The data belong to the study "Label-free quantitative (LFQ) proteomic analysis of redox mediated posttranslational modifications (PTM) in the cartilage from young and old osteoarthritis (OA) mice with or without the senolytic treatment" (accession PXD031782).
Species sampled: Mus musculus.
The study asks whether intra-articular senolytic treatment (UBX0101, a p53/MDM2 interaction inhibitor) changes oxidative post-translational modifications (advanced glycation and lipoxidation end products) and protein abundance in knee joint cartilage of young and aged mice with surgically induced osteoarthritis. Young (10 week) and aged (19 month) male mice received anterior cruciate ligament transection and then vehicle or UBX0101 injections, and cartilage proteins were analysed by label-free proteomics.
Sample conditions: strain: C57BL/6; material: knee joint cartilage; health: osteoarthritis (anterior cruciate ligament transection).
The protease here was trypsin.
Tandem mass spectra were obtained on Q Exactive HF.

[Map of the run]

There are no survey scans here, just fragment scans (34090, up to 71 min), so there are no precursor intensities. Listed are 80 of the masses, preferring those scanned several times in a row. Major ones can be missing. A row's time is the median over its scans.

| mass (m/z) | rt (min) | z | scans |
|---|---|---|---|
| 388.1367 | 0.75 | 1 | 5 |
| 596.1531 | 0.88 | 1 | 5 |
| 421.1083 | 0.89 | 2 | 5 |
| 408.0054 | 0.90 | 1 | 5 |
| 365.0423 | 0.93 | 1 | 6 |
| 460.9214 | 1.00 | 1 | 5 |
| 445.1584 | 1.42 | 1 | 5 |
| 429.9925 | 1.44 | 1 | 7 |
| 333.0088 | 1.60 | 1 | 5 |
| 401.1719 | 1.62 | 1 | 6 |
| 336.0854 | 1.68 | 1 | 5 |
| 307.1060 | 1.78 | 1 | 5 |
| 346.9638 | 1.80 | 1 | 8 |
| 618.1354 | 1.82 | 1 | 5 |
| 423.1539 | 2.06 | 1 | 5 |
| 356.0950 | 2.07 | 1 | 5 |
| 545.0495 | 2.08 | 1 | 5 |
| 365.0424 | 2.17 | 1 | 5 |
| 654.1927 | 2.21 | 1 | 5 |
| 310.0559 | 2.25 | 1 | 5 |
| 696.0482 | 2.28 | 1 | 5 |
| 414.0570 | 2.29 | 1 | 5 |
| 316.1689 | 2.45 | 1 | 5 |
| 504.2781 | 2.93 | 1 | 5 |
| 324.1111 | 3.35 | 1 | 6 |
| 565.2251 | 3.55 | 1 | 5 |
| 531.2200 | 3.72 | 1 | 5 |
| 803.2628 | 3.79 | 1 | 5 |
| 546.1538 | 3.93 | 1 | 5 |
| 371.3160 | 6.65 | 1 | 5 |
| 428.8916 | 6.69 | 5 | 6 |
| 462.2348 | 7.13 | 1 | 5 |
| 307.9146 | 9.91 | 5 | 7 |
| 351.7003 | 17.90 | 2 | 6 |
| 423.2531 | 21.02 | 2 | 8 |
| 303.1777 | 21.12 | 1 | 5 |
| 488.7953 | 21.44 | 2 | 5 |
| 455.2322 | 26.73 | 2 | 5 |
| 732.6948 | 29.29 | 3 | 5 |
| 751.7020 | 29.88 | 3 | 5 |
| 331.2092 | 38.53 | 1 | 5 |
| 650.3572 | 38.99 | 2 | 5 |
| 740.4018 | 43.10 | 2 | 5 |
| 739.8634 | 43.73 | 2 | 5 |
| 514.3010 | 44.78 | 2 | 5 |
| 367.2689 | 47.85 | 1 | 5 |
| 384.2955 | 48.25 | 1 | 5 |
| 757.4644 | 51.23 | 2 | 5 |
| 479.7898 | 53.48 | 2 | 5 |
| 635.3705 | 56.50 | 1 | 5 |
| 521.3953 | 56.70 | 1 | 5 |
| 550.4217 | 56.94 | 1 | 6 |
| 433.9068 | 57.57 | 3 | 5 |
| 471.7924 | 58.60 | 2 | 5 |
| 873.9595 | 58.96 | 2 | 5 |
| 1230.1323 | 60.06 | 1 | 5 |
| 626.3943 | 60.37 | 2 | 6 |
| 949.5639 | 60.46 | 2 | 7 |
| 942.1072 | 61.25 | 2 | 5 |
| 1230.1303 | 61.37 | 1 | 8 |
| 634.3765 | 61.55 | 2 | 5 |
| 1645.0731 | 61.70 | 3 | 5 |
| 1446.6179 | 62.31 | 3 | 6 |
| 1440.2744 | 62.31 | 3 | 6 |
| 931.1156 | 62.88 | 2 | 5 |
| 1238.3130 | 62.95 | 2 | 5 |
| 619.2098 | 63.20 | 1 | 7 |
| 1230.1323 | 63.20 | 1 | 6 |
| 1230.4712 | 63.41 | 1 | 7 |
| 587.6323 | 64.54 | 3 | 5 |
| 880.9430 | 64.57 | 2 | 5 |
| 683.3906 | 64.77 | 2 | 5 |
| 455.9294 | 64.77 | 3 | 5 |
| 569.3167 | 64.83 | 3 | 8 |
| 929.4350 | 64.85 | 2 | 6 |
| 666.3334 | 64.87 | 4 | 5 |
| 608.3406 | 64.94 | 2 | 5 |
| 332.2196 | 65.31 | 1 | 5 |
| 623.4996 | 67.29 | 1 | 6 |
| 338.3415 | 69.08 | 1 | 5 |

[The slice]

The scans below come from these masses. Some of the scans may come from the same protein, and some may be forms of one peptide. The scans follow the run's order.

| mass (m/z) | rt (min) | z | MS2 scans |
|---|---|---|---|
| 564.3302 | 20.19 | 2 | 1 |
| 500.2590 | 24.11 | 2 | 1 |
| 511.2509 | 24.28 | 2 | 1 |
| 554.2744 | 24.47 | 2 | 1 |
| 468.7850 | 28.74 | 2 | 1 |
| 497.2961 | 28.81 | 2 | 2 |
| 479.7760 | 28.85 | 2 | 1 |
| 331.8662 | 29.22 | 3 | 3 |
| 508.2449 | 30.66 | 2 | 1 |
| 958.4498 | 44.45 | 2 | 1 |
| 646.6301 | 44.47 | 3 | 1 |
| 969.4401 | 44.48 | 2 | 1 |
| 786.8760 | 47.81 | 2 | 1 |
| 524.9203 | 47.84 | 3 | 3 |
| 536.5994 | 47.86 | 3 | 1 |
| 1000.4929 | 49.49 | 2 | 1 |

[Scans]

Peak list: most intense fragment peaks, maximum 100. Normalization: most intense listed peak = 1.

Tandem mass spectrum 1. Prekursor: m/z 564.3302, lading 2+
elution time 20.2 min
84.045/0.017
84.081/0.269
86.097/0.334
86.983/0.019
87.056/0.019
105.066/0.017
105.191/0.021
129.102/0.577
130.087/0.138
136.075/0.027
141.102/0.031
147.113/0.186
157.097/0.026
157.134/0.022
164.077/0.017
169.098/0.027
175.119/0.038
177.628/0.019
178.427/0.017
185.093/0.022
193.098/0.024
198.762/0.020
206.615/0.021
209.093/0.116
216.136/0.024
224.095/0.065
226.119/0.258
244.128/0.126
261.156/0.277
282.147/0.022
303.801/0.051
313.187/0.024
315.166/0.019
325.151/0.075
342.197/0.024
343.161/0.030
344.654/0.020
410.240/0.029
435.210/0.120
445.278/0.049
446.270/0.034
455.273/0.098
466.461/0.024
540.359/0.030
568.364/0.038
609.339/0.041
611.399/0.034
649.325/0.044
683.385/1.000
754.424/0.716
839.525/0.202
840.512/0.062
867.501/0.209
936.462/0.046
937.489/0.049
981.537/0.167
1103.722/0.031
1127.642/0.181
Peptide call: [+57.0215]-RQIIDAINK (55%); another sequence or form (45%)
Peaks accounted for: 84.045 = imm(Q-NH3), 84.081 = imm(K-NH3), 86.097 = imm(L/I), 87.056 = imm(N), 129.102 = y1-H2O, 130.087 = y1-NH3, 147.113 = y1, 244.128 = y2-NH3, 261.156 = y2, 342.197 = b5++, 445.278 = y4, 455.273 = b3, 540.359 = a4, 568.364 = b4, 683.385 = b5, 754.424 = b6, 867.501 = b7, 981.537 = b8

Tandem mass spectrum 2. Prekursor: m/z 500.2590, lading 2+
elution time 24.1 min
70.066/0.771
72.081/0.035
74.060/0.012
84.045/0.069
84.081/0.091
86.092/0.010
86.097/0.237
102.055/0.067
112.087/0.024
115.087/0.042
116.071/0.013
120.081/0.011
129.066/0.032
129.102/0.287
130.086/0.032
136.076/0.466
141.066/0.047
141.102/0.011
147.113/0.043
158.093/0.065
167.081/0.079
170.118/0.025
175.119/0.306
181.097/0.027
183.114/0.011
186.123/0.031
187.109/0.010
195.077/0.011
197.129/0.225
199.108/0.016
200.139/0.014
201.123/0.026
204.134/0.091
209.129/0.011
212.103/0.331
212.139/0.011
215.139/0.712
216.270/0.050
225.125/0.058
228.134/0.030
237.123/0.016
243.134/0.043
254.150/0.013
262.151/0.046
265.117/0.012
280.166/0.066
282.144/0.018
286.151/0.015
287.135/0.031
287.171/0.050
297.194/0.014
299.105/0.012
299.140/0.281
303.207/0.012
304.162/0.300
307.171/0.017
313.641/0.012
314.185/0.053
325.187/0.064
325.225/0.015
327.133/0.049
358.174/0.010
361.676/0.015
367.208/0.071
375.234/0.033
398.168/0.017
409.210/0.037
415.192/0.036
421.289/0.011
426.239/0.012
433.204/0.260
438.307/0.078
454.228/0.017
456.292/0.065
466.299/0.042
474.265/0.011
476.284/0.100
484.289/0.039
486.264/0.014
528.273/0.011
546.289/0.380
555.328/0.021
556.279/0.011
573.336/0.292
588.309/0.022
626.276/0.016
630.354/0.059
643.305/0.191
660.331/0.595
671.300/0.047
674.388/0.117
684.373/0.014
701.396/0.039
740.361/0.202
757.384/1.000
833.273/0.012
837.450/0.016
Peptide call: ELPNIEER (99%)
Peaks accounted for: 70.066 = imm(P), 84.045 = imm(E-H2O), 86.097 = imm(L/I), 102.055 = a1, 112.087 = imm(R-NH3), 158.093 = y1-NH3, 175.119 = y1, 200.139 = internal-NI-CO, 212.103 = internal-PN, 215.139 = a2, 225.125 = b2-H2O, 228.134 = internal-NI, 243.134 = b2, 286.151 = y2-H2O, 287.135 = y2-NH3, 304.162 = y2, 325.187 = internal-LPN, 415.192 = y3-H2O, 433.204 = y3, 454.228 = b4, 528.273 = y4-H2O, 546.289 = y4, 643.305 = y5-NH3, 660.331 = y5, 740.361 = y6-NH3, 757.384 = y6

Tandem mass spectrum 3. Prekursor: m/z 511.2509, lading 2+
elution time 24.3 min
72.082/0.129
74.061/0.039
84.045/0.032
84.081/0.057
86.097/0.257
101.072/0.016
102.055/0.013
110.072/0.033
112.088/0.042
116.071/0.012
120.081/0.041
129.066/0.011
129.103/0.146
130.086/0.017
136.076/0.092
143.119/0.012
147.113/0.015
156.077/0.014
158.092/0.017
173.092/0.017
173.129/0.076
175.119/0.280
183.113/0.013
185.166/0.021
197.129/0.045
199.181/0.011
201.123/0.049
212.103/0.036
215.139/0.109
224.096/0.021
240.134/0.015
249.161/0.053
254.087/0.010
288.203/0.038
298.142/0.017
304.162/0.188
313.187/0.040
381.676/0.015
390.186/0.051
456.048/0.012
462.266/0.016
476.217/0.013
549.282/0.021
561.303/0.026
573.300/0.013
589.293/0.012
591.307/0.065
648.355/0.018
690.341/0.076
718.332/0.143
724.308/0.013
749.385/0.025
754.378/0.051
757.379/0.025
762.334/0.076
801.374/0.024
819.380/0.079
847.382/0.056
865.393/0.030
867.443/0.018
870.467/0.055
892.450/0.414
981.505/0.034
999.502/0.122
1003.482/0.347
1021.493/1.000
Compared with scan 2, this peptide measures about 21.98 Da heavier. Shared peaks include scan 2's y1, y2 and y6. Shifted by that mass: scan 2's b4 to 476.217.
Peptide call: ELPNIEER + a sodium ion in place of a proton (+21.982 Da) (site open) (90%)
Peaks accounted for: 84.045 = imm(E-H2O), 86.097 = imm(L/I), 102.055 = imm(E), 112.088 = imm(R-NH3), 158.092 = y1-NH3, 175.119 = y1, 304.162 = y2, 476.217 = b4, 561.303 = a5, 589.293 = b5, 690.341 = a6, 718.332 = b6, 757.379 = y6, 819.380 = a7, 847.382 = b7, 870.467 = y7, 1021.493 = p

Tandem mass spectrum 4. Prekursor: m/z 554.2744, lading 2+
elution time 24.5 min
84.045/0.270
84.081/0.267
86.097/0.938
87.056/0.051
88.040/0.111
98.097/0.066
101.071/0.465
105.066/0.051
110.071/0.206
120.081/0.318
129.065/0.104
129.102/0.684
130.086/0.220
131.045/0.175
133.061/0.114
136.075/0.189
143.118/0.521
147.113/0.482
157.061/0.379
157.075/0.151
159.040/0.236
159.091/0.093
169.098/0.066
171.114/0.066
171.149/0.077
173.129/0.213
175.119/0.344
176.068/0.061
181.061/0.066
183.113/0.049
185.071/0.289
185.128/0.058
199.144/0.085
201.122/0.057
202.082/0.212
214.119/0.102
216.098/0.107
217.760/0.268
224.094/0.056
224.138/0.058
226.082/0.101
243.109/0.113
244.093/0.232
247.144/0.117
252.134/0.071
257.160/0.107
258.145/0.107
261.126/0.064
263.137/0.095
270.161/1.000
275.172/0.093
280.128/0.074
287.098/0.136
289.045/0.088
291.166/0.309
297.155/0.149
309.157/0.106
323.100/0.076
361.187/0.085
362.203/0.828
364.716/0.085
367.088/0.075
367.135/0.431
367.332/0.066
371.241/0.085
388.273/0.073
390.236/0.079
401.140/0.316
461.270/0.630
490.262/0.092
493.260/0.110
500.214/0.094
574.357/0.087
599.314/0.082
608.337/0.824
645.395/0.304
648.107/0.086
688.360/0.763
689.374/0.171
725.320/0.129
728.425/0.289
Peptide call: [+43.0058]-DQNVFVSQK (90%)
Peaks accounted for: 84.045 = imm(Q-NH3), 84.081 = imm(K-NH3), 87.056 = imm(N), 88.040 = imm(D), 101.071 = imm(Q), 120.081 = imm(F), 129.102 = y1-H2O, 130.086 = y1-NH3, 131.045 = a1, 147.113 = y1, 159.040 = b1, 257.160 = y2-H2O, 258.145 = y2-NH3, 275.172 = y2, 287.098 = b2, 361.187 = internal-NVF, 362.203 = y3, 401.140 = b3, 461.270 = y4, 500.214 = b4, 608.337 = y5

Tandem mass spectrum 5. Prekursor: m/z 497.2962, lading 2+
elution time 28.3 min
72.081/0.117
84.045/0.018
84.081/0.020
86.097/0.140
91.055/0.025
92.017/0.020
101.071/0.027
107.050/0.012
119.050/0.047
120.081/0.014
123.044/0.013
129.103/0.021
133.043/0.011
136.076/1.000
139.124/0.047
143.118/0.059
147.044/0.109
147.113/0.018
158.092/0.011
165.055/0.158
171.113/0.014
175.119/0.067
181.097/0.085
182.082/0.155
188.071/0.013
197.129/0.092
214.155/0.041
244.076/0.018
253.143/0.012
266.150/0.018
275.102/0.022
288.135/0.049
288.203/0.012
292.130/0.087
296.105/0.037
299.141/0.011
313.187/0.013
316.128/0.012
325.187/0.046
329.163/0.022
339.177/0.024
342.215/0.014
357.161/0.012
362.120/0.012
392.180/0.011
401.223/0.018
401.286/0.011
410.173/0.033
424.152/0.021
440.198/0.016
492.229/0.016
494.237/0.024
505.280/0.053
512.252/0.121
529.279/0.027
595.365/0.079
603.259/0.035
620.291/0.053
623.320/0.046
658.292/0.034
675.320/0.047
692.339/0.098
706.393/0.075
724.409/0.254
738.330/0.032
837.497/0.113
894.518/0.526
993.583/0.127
Peptide call: VGIEH[+57.0215]LLR (75%); another sequence or form (25%)
Peaks accounted for: 72.081 = imm(V), 84.045 = imm(E-H2O), 86.097 = imm(L/I), 129.103 = a2, 158.092 = y1-NH3, 175.119 = y1, 288.203 = y2, 401.286 = y3, 494.237 = internal-GIEH[+57.0215], 595.365 = y4, 706.393 = b6, 724.409 = y5, 837.497 = y6, 894.518 = y7, 993.583 = p

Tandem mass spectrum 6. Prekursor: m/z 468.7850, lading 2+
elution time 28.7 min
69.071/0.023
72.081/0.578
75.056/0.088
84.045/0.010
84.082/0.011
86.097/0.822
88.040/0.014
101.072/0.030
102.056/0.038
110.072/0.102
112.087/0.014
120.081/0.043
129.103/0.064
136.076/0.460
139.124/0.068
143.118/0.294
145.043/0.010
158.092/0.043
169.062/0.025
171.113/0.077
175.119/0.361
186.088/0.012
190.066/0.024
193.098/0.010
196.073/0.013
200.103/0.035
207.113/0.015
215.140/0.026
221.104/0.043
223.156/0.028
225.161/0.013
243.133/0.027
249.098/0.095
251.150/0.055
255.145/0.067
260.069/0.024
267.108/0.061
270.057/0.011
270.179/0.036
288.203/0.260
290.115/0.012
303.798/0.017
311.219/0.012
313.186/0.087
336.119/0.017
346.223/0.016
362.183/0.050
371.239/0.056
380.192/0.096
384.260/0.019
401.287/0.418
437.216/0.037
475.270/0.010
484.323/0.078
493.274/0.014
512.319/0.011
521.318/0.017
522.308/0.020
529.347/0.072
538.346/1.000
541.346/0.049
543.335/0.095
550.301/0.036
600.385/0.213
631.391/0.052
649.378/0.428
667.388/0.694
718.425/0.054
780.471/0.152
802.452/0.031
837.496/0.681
Peptide call: VGIEHLLR (99%)
Peaks accounted for: 72.081 = imm(V), 84.045 = imm(E-H2O), 86.097 = imm(L/I), 102.056 = imm(E), 110.072 = imm(H), 112.087 = imm(R-NH3), 129.103 = a2, 143.118 = internal-GI-CO, 158.092 = y1-NH3, 171.113 = internal-GI, 175.119 = y1, 215.140 = internal-IE-CO, 223.156 = internal-HL-CO, 243.133 = internal-IE, 249.098 = internal-EH-H2O, 251.150 = internal-HL, 267.108 = internal-EH, 270.179 = b3, 288.203 = y2, 362.183 = internal-IEH-H2O, 380.192 = internal-IEH, 384.260 = y3-NH3, 401.287 = y3, 437.216 = internal-GIEH, 493.274 = internal-IEHL, 521.318 = y4-NH3, 538.346 = y4, 667.388 = y5, 780.471 = y6, 837.496 = y7

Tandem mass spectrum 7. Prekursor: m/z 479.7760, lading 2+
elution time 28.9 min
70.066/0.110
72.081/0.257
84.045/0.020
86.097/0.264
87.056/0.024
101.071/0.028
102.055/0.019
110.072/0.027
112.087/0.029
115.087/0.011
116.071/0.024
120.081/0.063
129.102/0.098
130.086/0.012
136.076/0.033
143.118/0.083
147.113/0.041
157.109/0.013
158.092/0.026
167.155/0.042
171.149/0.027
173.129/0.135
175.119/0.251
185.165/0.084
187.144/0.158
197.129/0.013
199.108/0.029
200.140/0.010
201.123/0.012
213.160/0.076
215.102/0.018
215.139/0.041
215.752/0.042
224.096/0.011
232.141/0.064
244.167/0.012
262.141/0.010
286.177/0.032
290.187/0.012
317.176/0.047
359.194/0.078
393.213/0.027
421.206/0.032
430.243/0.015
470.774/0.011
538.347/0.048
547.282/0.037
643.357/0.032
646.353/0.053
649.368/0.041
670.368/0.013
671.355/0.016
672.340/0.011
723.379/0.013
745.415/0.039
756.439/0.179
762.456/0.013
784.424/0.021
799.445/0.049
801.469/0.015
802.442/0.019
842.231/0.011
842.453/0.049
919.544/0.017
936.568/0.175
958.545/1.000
Peptide call: VGIEHLLR and a sodium ion in place of a proton (+21.982 Da), position not fixed by the fragments (75%); another sequence or form (25%)
Peaks accounted for: 72.081 = imm(V), 86.097 = imm(L/I), 110.072 = imm(H), 112.087 = imm(R-NH3), 129.102 = a2, 157.109 = y1-H2O, 158.092 = y1-NH3, 175.119 = y1, 393.213 = a4, 421.206 = b4, 430.243 = y7++, 470.774 = p-H2O++, 538.347 = y4, 643.357 = a6, 671.355 = b6, 672.340 = y5-NH3, 842.453 = y7-NH3, 958.545 = p

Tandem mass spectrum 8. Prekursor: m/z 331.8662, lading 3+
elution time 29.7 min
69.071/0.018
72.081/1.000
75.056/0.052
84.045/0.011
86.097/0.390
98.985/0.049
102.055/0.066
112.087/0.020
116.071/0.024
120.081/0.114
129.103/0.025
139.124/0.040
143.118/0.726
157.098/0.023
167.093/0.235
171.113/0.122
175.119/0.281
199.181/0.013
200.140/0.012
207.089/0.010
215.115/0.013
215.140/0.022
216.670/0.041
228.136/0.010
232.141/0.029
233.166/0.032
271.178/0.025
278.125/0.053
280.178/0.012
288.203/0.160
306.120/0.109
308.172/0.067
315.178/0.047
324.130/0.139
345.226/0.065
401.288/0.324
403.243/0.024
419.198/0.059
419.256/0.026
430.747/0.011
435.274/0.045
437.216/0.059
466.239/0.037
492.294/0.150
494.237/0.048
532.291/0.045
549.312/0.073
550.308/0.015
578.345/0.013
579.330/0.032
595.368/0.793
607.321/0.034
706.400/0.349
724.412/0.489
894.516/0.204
Relative to scan 6, this peptide measures about 57.02 Da heavier. Shared peaks include that scan's y1, y2 and y3. Moved by the same mass: scan 6's y4 to 595.368, y5 to 724.412, y7 to 894.516.
Peptide call: VGIEH[+57.0215]LLR (75%); another sequence or form (25%)
Peaks accounted for: 72.081 = imm(V), 84.045 = imm(E-H2O), 86.097 = imm(L/I), 102.055 = imm(E), 112.087 = imm(R-NH3), 129.103 = a2, 143.118 = internal-GI-CO, 157.098 = b2, 171.113 = internal-GI, 175.119 = y1, 271.178 = y2-NH3, 280.178 = internal-H[+57.0215]L-CO, 288.203 = y2, 306.120 = internal-EH[+57.0215]-H2O, 308.172 = internal-H[+57.0215]L, 324.130 = internal-EH[+57.0215], 401.288 = y3, 419.256 = y6++, 437.216 = internal-IEH[+57.0215], 494.237 = internal-GIEH[+57.0215], 578.345 = y4-NH3, 595.368 = y4, 724.412 = y5, 894.516 = y7

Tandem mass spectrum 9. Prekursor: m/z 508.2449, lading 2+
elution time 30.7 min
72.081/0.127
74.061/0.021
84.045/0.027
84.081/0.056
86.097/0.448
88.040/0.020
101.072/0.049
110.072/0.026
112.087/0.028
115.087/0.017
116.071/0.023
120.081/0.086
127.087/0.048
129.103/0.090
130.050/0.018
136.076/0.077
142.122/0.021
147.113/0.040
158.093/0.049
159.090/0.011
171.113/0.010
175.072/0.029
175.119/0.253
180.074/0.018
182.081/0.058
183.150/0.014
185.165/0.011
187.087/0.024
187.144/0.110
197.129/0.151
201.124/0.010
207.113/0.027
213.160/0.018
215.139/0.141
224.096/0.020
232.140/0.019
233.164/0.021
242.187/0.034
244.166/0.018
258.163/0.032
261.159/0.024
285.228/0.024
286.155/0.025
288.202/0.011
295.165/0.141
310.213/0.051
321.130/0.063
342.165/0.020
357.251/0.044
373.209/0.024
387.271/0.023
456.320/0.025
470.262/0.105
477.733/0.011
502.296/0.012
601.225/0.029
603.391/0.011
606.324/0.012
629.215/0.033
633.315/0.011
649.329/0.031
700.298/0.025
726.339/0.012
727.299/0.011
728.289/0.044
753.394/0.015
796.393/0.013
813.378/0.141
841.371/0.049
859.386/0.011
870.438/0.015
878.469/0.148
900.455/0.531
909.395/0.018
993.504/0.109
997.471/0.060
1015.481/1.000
Peptide call: DSFQEVLR, carrying a sodium ion in place of a proton (+21.982 Da) at an undetermined site (90%)
Peaks accounted for: 72.081 = imm(V), 84.045 = imm(Q-NH3), 86.097 = imm(L/I), 88.040 = a1, 101.072 = imm(Q), 112.087 = imm(R-NH3), 120.081 = imm(F), 158.093 = y1-NH3, 175.072 = a2, 175.119 = y1, 288.202 = y2, 387.271 = y3, 601.225 = a5, 629.215 = b5, 649.329 = y5-NH3, 728.289 = b6, 796.393 = y6-NH3, 813.378 = a7, 841.371 = b7, 900.455 = y7, 1015.481 = p

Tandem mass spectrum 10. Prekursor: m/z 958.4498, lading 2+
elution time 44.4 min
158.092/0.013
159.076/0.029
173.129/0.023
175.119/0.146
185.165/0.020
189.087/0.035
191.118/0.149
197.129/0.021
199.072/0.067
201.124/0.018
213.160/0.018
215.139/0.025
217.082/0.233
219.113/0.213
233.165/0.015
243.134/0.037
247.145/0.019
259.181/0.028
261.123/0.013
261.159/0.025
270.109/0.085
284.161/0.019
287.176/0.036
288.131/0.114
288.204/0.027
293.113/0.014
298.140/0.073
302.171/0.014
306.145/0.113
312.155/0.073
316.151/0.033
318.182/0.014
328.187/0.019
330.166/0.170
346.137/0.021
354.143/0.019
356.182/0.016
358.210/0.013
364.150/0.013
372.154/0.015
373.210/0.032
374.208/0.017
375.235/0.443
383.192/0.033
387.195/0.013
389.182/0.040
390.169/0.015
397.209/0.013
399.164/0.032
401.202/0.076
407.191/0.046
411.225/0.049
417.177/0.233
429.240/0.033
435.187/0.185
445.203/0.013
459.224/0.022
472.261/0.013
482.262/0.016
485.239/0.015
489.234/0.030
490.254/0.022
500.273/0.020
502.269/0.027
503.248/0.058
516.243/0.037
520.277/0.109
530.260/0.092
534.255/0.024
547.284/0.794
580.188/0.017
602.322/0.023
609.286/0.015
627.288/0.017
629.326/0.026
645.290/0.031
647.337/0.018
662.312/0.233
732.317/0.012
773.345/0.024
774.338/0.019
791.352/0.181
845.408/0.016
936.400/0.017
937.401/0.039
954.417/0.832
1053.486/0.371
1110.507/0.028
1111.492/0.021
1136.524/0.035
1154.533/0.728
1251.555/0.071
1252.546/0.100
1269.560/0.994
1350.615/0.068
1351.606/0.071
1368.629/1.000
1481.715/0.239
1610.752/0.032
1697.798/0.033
Peptide call: FASEIVDTVYEDGDSIR (99%)
Peaks accounted for: 158.092 = y1-NH3, 159.076 = internal-AS, 173.129 = internal-TV-CO, 175.119 = y1, 185.165 = internal-IV-CO, 189.087 = internal-SE-CO, 191.118 = a2, 199.072 = internal-SE-H2O, 201.124 = internal-TV, 213.160 = internal-IV, 215.139 = internal-EI-CO, 217.082 = internal-SE, 219.113 = b2, 243.134 = internal-EI, 288.131 = b3-H2O, 288.204 = y2, 293.113 = internal-YE, 298.140 = internal-VDT-H2O, 306.145 = b3, 312.155 = internal-SEI-H2O, 316.151 = internal-VDT, 328.187 = internal-IVD, 330.166 = internal-SEI, 358.210 = y3-NH3, 375.235 = y3, 401.202 = internal-ASEI, 407.191 = a4, 417.177 = b4-H2O, 435.187 = b4, 530.260 = b5-H2O, 547.284 = y5, 629.326 = b6-H2O, 645.290 = y6-NH3, 647.337 = b6, 662.312 = y6, 773.345 = y7-H2O, 791.352 = y7, 845.408 = b8-H2O, 936.400 = y8-H2O, 954.417 = y8, 1053.486 = y9, 1136.524 = y10-H2O, 1154.533 = y10, 1251.555 = y11-H2O, 1269.560 = y11, 1350.615 = y12-H2O, 1351.606 = b12-H2O, 1368.629 = y12, 1481.715 = y13, 1610.752 = y14, 1697.798 = y15

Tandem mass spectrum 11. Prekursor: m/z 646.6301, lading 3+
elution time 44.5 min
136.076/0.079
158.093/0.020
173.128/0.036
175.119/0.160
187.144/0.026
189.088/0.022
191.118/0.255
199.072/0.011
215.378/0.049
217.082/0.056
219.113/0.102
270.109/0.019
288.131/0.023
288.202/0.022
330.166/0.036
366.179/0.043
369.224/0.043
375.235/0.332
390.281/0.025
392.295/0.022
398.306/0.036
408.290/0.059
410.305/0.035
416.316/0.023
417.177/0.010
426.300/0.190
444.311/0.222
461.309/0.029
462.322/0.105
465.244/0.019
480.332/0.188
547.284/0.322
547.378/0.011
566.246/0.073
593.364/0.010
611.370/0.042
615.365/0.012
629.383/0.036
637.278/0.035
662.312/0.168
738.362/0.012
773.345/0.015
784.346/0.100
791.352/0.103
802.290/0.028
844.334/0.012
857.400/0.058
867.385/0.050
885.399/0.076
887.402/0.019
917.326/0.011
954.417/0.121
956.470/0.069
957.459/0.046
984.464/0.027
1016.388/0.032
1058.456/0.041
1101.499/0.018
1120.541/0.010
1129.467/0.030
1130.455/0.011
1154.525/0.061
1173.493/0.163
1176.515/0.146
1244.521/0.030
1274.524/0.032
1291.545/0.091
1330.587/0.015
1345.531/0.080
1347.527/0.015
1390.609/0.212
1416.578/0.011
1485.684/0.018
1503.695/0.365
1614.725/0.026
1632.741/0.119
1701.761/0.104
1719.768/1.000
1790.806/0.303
Relative to scan 10, the neutral mass is about 21.98 Da heavier. The peaks in common include scan 10's y1, y2, y3, y5, y6, y7, y8 and y10. Shifted by that mass: scan 10's y11 to 1291.545, y12 to 1390.609, y13 to 1503.695, y14 to 1632.741, y15 to 1719.768.
Peptide call: FASEIVDTVYEDGDSIR and a sodium ion in place of a proton (+21.982 Da), position not fixed by the fragments (90%)
Peaks accounted for: 136.076 = imm(Y), 158.093 = y1-NH3, 175.119 = y1, 189.088 = internal-SE-CO, 191.118 = a2, 199.072 = internal-SE-H2O, 217.082 = internal-SE, 219.113 = b2, 288.131 = b3-H2O, 288.202 = y2, 330.166 = internal-SEI, 375.235 = y3, 417.177 = b4-H2O, 547.284 = y5, 662.312 = y6, 773.345 = y7-H2O, 784.346 = b7, 791.352 = y7, 857.400 = a8, 867.385 = b8-H2O, 885.399 = b8, 887.402 = y16-NH3++, 954.417 = y8, 956.470 = a9, 984.464 = b9, 1154.525 = y10, 1274.524 = y11-NH3, 1291.545 = y11, 1390.609 = y12, 1485.684 = y13-H2O, 1503.695 = y13, 1614.725 = y14-H2O, 1632.741 = y14, 1701.761 = y15-H2O, 1719.768 = y15, 1790.806 = y16

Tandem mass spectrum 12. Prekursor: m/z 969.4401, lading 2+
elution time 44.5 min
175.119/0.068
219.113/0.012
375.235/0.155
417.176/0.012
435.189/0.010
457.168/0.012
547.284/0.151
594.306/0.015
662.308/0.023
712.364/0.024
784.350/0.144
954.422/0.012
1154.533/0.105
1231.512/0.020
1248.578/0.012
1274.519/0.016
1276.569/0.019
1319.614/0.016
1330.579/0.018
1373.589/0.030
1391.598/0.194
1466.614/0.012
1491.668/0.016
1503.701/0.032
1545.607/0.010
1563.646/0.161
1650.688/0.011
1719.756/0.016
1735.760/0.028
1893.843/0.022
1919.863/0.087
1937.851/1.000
Same neutral mass as scan 11, at another charge and at about the same time. A modification may sit on another residue here, which would move the fragments between the two sites. The peaks in common include that scan's b7, y1, y3, y5, y6, y8, y10 and y15.
Peptide call: FASEIVDTVYEDGDSIR plus a sodium ion in place of a proton (+21.982 Da), site not determined (90%)
Peaks accounted for: 175.119 = y1, 219.113 = b2, 375.235 = y3, 457.168 = b4, 547.284 = y5, 662.308 = y6, 784.350 = b7, 954.422 = y8, 1154.533 = y10, 1248.578 = a11, 1276.569 = b11, 1373.589 = b12-H2O, 1391.598 = b12, 1563.646 = b14, 1650.688 = b15, 1719.756 = y15

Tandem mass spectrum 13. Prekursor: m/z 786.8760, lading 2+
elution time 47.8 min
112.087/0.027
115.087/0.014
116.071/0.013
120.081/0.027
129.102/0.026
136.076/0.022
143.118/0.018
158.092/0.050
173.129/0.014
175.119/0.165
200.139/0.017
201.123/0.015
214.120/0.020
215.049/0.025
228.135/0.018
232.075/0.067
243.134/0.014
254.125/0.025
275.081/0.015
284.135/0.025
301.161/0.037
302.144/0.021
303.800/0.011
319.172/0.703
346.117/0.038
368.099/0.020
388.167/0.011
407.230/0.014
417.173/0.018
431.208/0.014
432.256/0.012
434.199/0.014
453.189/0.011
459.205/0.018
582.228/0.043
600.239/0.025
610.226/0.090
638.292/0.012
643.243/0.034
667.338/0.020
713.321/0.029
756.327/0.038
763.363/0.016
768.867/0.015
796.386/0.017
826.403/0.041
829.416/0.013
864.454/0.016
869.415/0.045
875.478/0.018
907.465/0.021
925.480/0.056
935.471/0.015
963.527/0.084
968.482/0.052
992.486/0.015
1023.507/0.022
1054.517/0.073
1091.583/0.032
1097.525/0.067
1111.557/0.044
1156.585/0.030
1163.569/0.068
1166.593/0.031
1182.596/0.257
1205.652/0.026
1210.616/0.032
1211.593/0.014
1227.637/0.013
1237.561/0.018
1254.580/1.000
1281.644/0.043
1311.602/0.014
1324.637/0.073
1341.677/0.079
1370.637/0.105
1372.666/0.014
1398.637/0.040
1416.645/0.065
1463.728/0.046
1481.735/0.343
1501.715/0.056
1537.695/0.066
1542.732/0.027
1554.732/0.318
Peptide call: AC[+57.0215]NLEVILGFDGSR plus a sodium ion in place of a proton (+21.982 Da), site not determined (90%)
Peaks accounted for: 112.087 = imm(R-NH3), 120.081 = imm(F), 158.092 = y1-NH3, 175.119 = y1, 200.139 = internal-NL-CO, 228.135 = internal-NL, 232.075 = b2, 275.081 = internal-C[+57.0215]N, 301.161 = y3-H2O, 302.144 = y3-NH3, 319.172 = y3, 346.117 = b3, 388.167 = internal-C[+57.0215]NL, 417.173 = y4-NH3, 431.208 = a4, 434.199 = y4, 459.205 = b4, 582.228 = a5, 610.226 = b5, 638.292 = y6, 864.454 = y8, 907.465 = a8, 935.471 = b8, 963.527 = y9, 992.486 = b9, 1097.525 = y10-NH3, 1210.616 = y11-NH3, 1227.637 = y11, 1237.561 = b11-NH3, 1254.580 = b11, 1311.602 = b12, 1341.677 = y12, 1370.637 = a13, 1398.637 = b13, 1501.715 = y13

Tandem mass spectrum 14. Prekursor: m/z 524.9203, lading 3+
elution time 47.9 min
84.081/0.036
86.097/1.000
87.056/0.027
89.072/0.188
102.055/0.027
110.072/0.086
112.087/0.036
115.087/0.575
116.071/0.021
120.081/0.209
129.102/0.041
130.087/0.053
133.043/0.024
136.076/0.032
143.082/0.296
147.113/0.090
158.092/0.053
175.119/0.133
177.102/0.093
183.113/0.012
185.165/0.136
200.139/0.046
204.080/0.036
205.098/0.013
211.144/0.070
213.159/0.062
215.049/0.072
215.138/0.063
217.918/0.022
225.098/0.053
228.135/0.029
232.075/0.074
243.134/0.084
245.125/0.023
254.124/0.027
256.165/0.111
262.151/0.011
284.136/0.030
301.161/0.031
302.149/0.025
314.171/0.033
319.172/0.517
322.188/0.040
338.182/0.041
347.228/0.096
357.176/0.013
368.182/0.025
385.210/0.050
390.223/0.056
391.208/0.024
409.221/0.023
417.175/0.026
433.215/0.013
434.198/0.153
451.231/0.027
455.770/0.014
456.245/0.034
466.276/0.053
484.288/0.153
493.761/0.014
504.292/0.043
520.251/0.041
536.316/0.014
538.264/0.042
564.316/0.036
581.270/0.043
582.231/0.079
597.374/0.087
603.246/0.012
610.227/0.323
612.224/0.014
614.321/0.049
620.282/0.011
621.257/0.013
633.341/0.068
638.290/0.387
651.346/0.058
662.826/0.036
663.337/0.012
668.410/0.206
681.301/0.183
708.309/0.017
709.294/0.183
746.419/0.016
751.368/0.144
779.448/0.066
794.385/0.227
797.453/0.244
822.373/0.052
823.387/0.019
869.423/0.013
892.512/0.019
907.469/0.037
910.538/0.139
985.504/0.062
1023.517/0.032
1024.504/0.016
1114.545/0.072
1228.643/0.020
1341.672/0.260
The same neutral mass as scan 13, in a different charge state and at about the same time. Recurring here: that scan's b2, b5, y1, y3, y4, y6 and y12.
Peptide call: AC[+57.0215]NLEVILGFDGSR plus a sodium ion in place of a proton (+21.982 Da), site not determined (90%)
Peaks accounted for: 86.097 = imm(L/I), 87.056 = imm(N), 112.087 = imm(R-NH3), 120.081 = imm(F), 133.043 = imm(C(cam)), 158.092 = y1-NH3, 175.119 = y1, 177.102 = internal-GF-CO, 185.165 = internal-VI-CO, 200.139 = internal-NL-CO, 204.080 = a2, 205.098 = internal-GF, 213.159 = internal-VI, 228.135 = internal-NL, 232.075 = b2, 245.125 = y2-NH3, 262.151 = y2, 301.161 = y3-H2O, 302.149 = y3-NH3, 319.172 = y3, 417.175 = y4-NH3, 434.198 = y4, 581.270 = y5, 582.231 = a5, 610.227 = b5, 614.321 = y11++, 620.282 = y6-H2O, 621.257 = y6-NH3, 638.290 = y6, 662.826 = y12-NH3++, 681.301 = a6, 709.294 = b6, 751.368 = y7, 794.385 = a7, 822.373 = b7, 1114.545 = y10, 1341.672 = y12

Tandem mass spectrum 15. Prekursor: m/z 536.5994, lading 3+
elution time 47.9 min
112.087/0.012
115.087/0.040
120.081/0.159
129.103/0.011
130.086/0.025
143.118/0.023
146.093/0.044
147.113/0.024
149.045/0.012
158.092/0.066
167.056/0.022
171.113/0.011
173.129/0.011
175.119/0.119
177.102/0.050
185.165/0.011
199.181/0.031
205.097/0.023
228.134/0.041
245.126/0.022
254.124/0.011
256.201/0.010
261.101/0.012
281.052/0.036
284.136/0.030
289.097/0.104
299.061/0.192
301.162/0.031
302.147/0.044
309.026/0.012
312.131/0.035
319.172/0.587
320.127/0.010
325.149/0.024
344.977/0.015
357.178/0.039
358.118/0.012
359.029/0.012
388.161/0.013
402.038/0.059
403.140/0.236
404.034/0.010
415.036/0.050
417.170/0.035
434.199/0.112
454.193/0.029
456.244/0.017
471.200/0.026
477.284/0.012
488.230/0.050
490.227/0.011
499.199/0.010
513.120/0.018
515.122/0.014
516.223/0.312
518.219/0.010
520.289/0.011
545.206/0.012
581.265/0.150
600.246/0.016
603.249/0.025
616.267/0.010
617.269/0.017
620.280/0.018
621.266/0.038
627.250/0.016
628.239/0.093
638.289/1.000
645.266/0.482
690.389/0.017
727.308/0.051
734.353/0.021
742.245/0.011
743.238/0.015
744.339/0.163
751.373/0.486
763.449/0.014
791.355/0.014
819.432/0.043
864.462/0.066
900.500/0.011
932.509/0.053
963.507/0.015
Relative to scan 14, this peptide measures about 35.04 Da heavier. Shared peaks include that scan's y1, y3, y4, y5, y6 and y7. Shifted by that mass: that scan's b5 to 645.266, b6 to 744.339.
Peptide call: [+57.0215]-AC[+57.0215]NLEVILGFDGSR (90%)
Peaks accounted for: 112.087 = imm(R-NH3), 120.081 = imm(F), 143.118 = internal-LG-CO, 158.092 = y1-NH3, 171.113 = internal-LG, 175.119 = y1, 177.102 = internal-GF-CO, 205.097 = internal-GF, 228.134 = internal-NL, 245.126 = y2-NH3, 261.101 = a2, 289.097 = b2, 301.162 = y3-H2O, 302.147 = y3-NH3, 319.172 = y3, 357.178 = internal-NLE, 403.140 = b3, 417.170 = y4-NH3, 434.199 = y4, 456.244 = internal-NLEV, 488.230 = a4, 499.199 = b4-NH3, 516.223 = b4, 581.265 = y5, 617.269 = a5, 620.280 = y6-H2O, 621.266 = y6-NH3, 627.250 = b5-H2O, 628.239 = b5-NH3, 638.289 = y6, 645.266 = b5, 727.308 = b6-NH3, 734.353 = y7-NH3, 744.339 = b6, 751.373 = y7, 864.462 = y8

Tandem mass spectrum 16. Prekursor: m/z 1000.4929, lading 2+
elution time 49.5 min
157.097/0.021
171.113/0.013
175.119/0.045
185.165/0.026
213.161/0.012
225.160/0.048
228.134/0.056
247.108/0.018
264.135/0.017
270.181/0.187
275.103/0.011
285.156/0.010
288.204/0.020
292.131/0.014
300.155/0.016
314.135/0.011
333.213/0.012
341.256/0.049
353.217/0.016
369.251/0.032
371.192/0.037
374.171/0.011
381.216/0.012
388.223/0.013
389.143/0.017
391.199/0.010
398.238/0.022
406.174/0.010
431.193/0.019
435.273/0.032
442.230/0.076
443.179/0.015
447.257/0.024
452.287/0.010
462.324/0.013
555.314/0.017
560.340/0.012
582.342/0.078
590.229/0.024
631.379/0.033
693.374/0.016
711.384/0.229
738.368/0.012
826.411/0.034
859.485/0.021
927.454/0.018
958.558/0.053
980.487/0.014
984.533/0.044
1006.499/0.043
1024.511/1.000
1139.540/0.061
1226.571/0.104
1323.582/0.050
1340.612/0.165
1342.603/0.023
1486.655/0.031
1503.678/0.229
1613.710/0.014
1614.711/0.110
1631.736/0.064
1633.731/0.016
Peptide call: VGLVQYNSDPTDEFFLR (99%)
Peaks accounted for: 157.097 = b2, 171.113 = internal-GL, 175.119 = y1, 185.165 = internal-LV-CO, 213.161 = internal-LV, 228.134 = internal-VQ, 264.135 = internal-QY-CO, 270.181 = b3, 288.204 = y2, 292.131 = internal-QY, 314.135 = internal-DPT, 341.256 = a4, 369.251 = b4, 391.199 = internal-VQY, 398.238 = internal-GLVQ, 406.174 = internal-QYN, 435.273 = y3, 443.179 = internal-PTDE, 582.342 = y4, 693.374 = y5-H2O, 711.384 = y5, 826.411 = y6, 927.454 = y7, 1006.499 = y8-H2O, 1024.511 = y8, 1139.540 = y9, 1226.571 = y10, 1323.582 = y11-NH3, 1340.612 = y11, 1486.655 = y12-NH3, 1503.678 = y12, 1614.711 = y13-NH3, 1631.736 = y13

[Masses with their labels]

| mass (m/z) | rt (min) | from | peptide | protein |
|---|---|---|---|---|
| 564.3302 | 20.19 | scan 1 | [+57.0215]-RQIIDAINK (uncertain) | Col6a3, if the peptide is right |
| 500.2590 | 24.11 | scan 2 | ELPNIEER | Col6a3 |
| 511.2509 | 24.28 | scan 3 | ELPNIEER with a sodium ion in place of a proton (+21.982 Da) (unlocalised) | Col6a3 |
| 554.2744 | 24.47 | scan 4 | [+43.0058]-DQNVFVSQK | Col6a3 |
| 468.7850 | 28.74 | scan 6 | VGIEHLLR | Col6a3 |
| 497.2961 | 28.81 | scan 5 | VGIEH[+57.0215]LLR (uncertain) | Col6a3, if the peptide is right |
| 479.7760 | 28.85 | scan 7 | VGIEHLLR plus a sodium ion in place of a proton (+21.982 Da), site not determined (uncertain) | Col6a3, if the peptide is right |
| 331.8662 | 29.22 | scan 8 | VGIEH[+57.0215]LLR (uncertain) | Col6a3, if the peptide is right |
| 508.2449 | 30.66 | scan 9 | DSFQEVLR + a sodium ion in place of a proton (+21.982 Da) (site open) | Col6a3 |
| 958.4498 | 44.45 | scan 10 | FASEIVDTVYEDGDSIR | Col6a3 |
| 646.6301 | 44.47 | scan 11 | FASEIVDTVYEDGDSIR + a sodium ion in place of a proton (+21.982 Da) (site open) | Col6a3 |
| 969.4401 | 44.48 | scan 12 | FASEIVDTVYEDGDSIR plus a sodium ion in place of a proton (+21.982 Da), site not determined | Col6a3 |
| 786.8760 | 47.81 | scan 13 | AC[+57.0215]NLEVILGFDGSR with a sodium ion in place of a proton (+21.982 Da); the site is not settled | Col6a3 |
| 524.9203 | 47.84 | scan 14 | AC[+57.0215]NLEVILGFDGSR and a sodium ion in place of a proton (+21.982 Da), position not fixed by the fragments | Col6a3 |
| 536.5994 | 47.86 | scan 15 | [+57.0215]-AC[+57.0215]NLEVILGFDGSR | Col6a3 |
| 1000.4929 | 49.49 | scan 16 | VGLVQYNSDPTDEFFLR | Col6a3 |

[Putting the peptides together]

- Scans 2, 3, 4, 6, 9, 10, 11, 12, 13, 14, 15 and 16: 7 peptides of Collagen alpha-3(VI) chain (Col6a3, E9PWQ3). These scans cover residues 1598-1605, 1650-1691, 1718-1725 and 1831-1853 of its 3284 residues. Scans 1, 5, 7 and 8 may belong here too.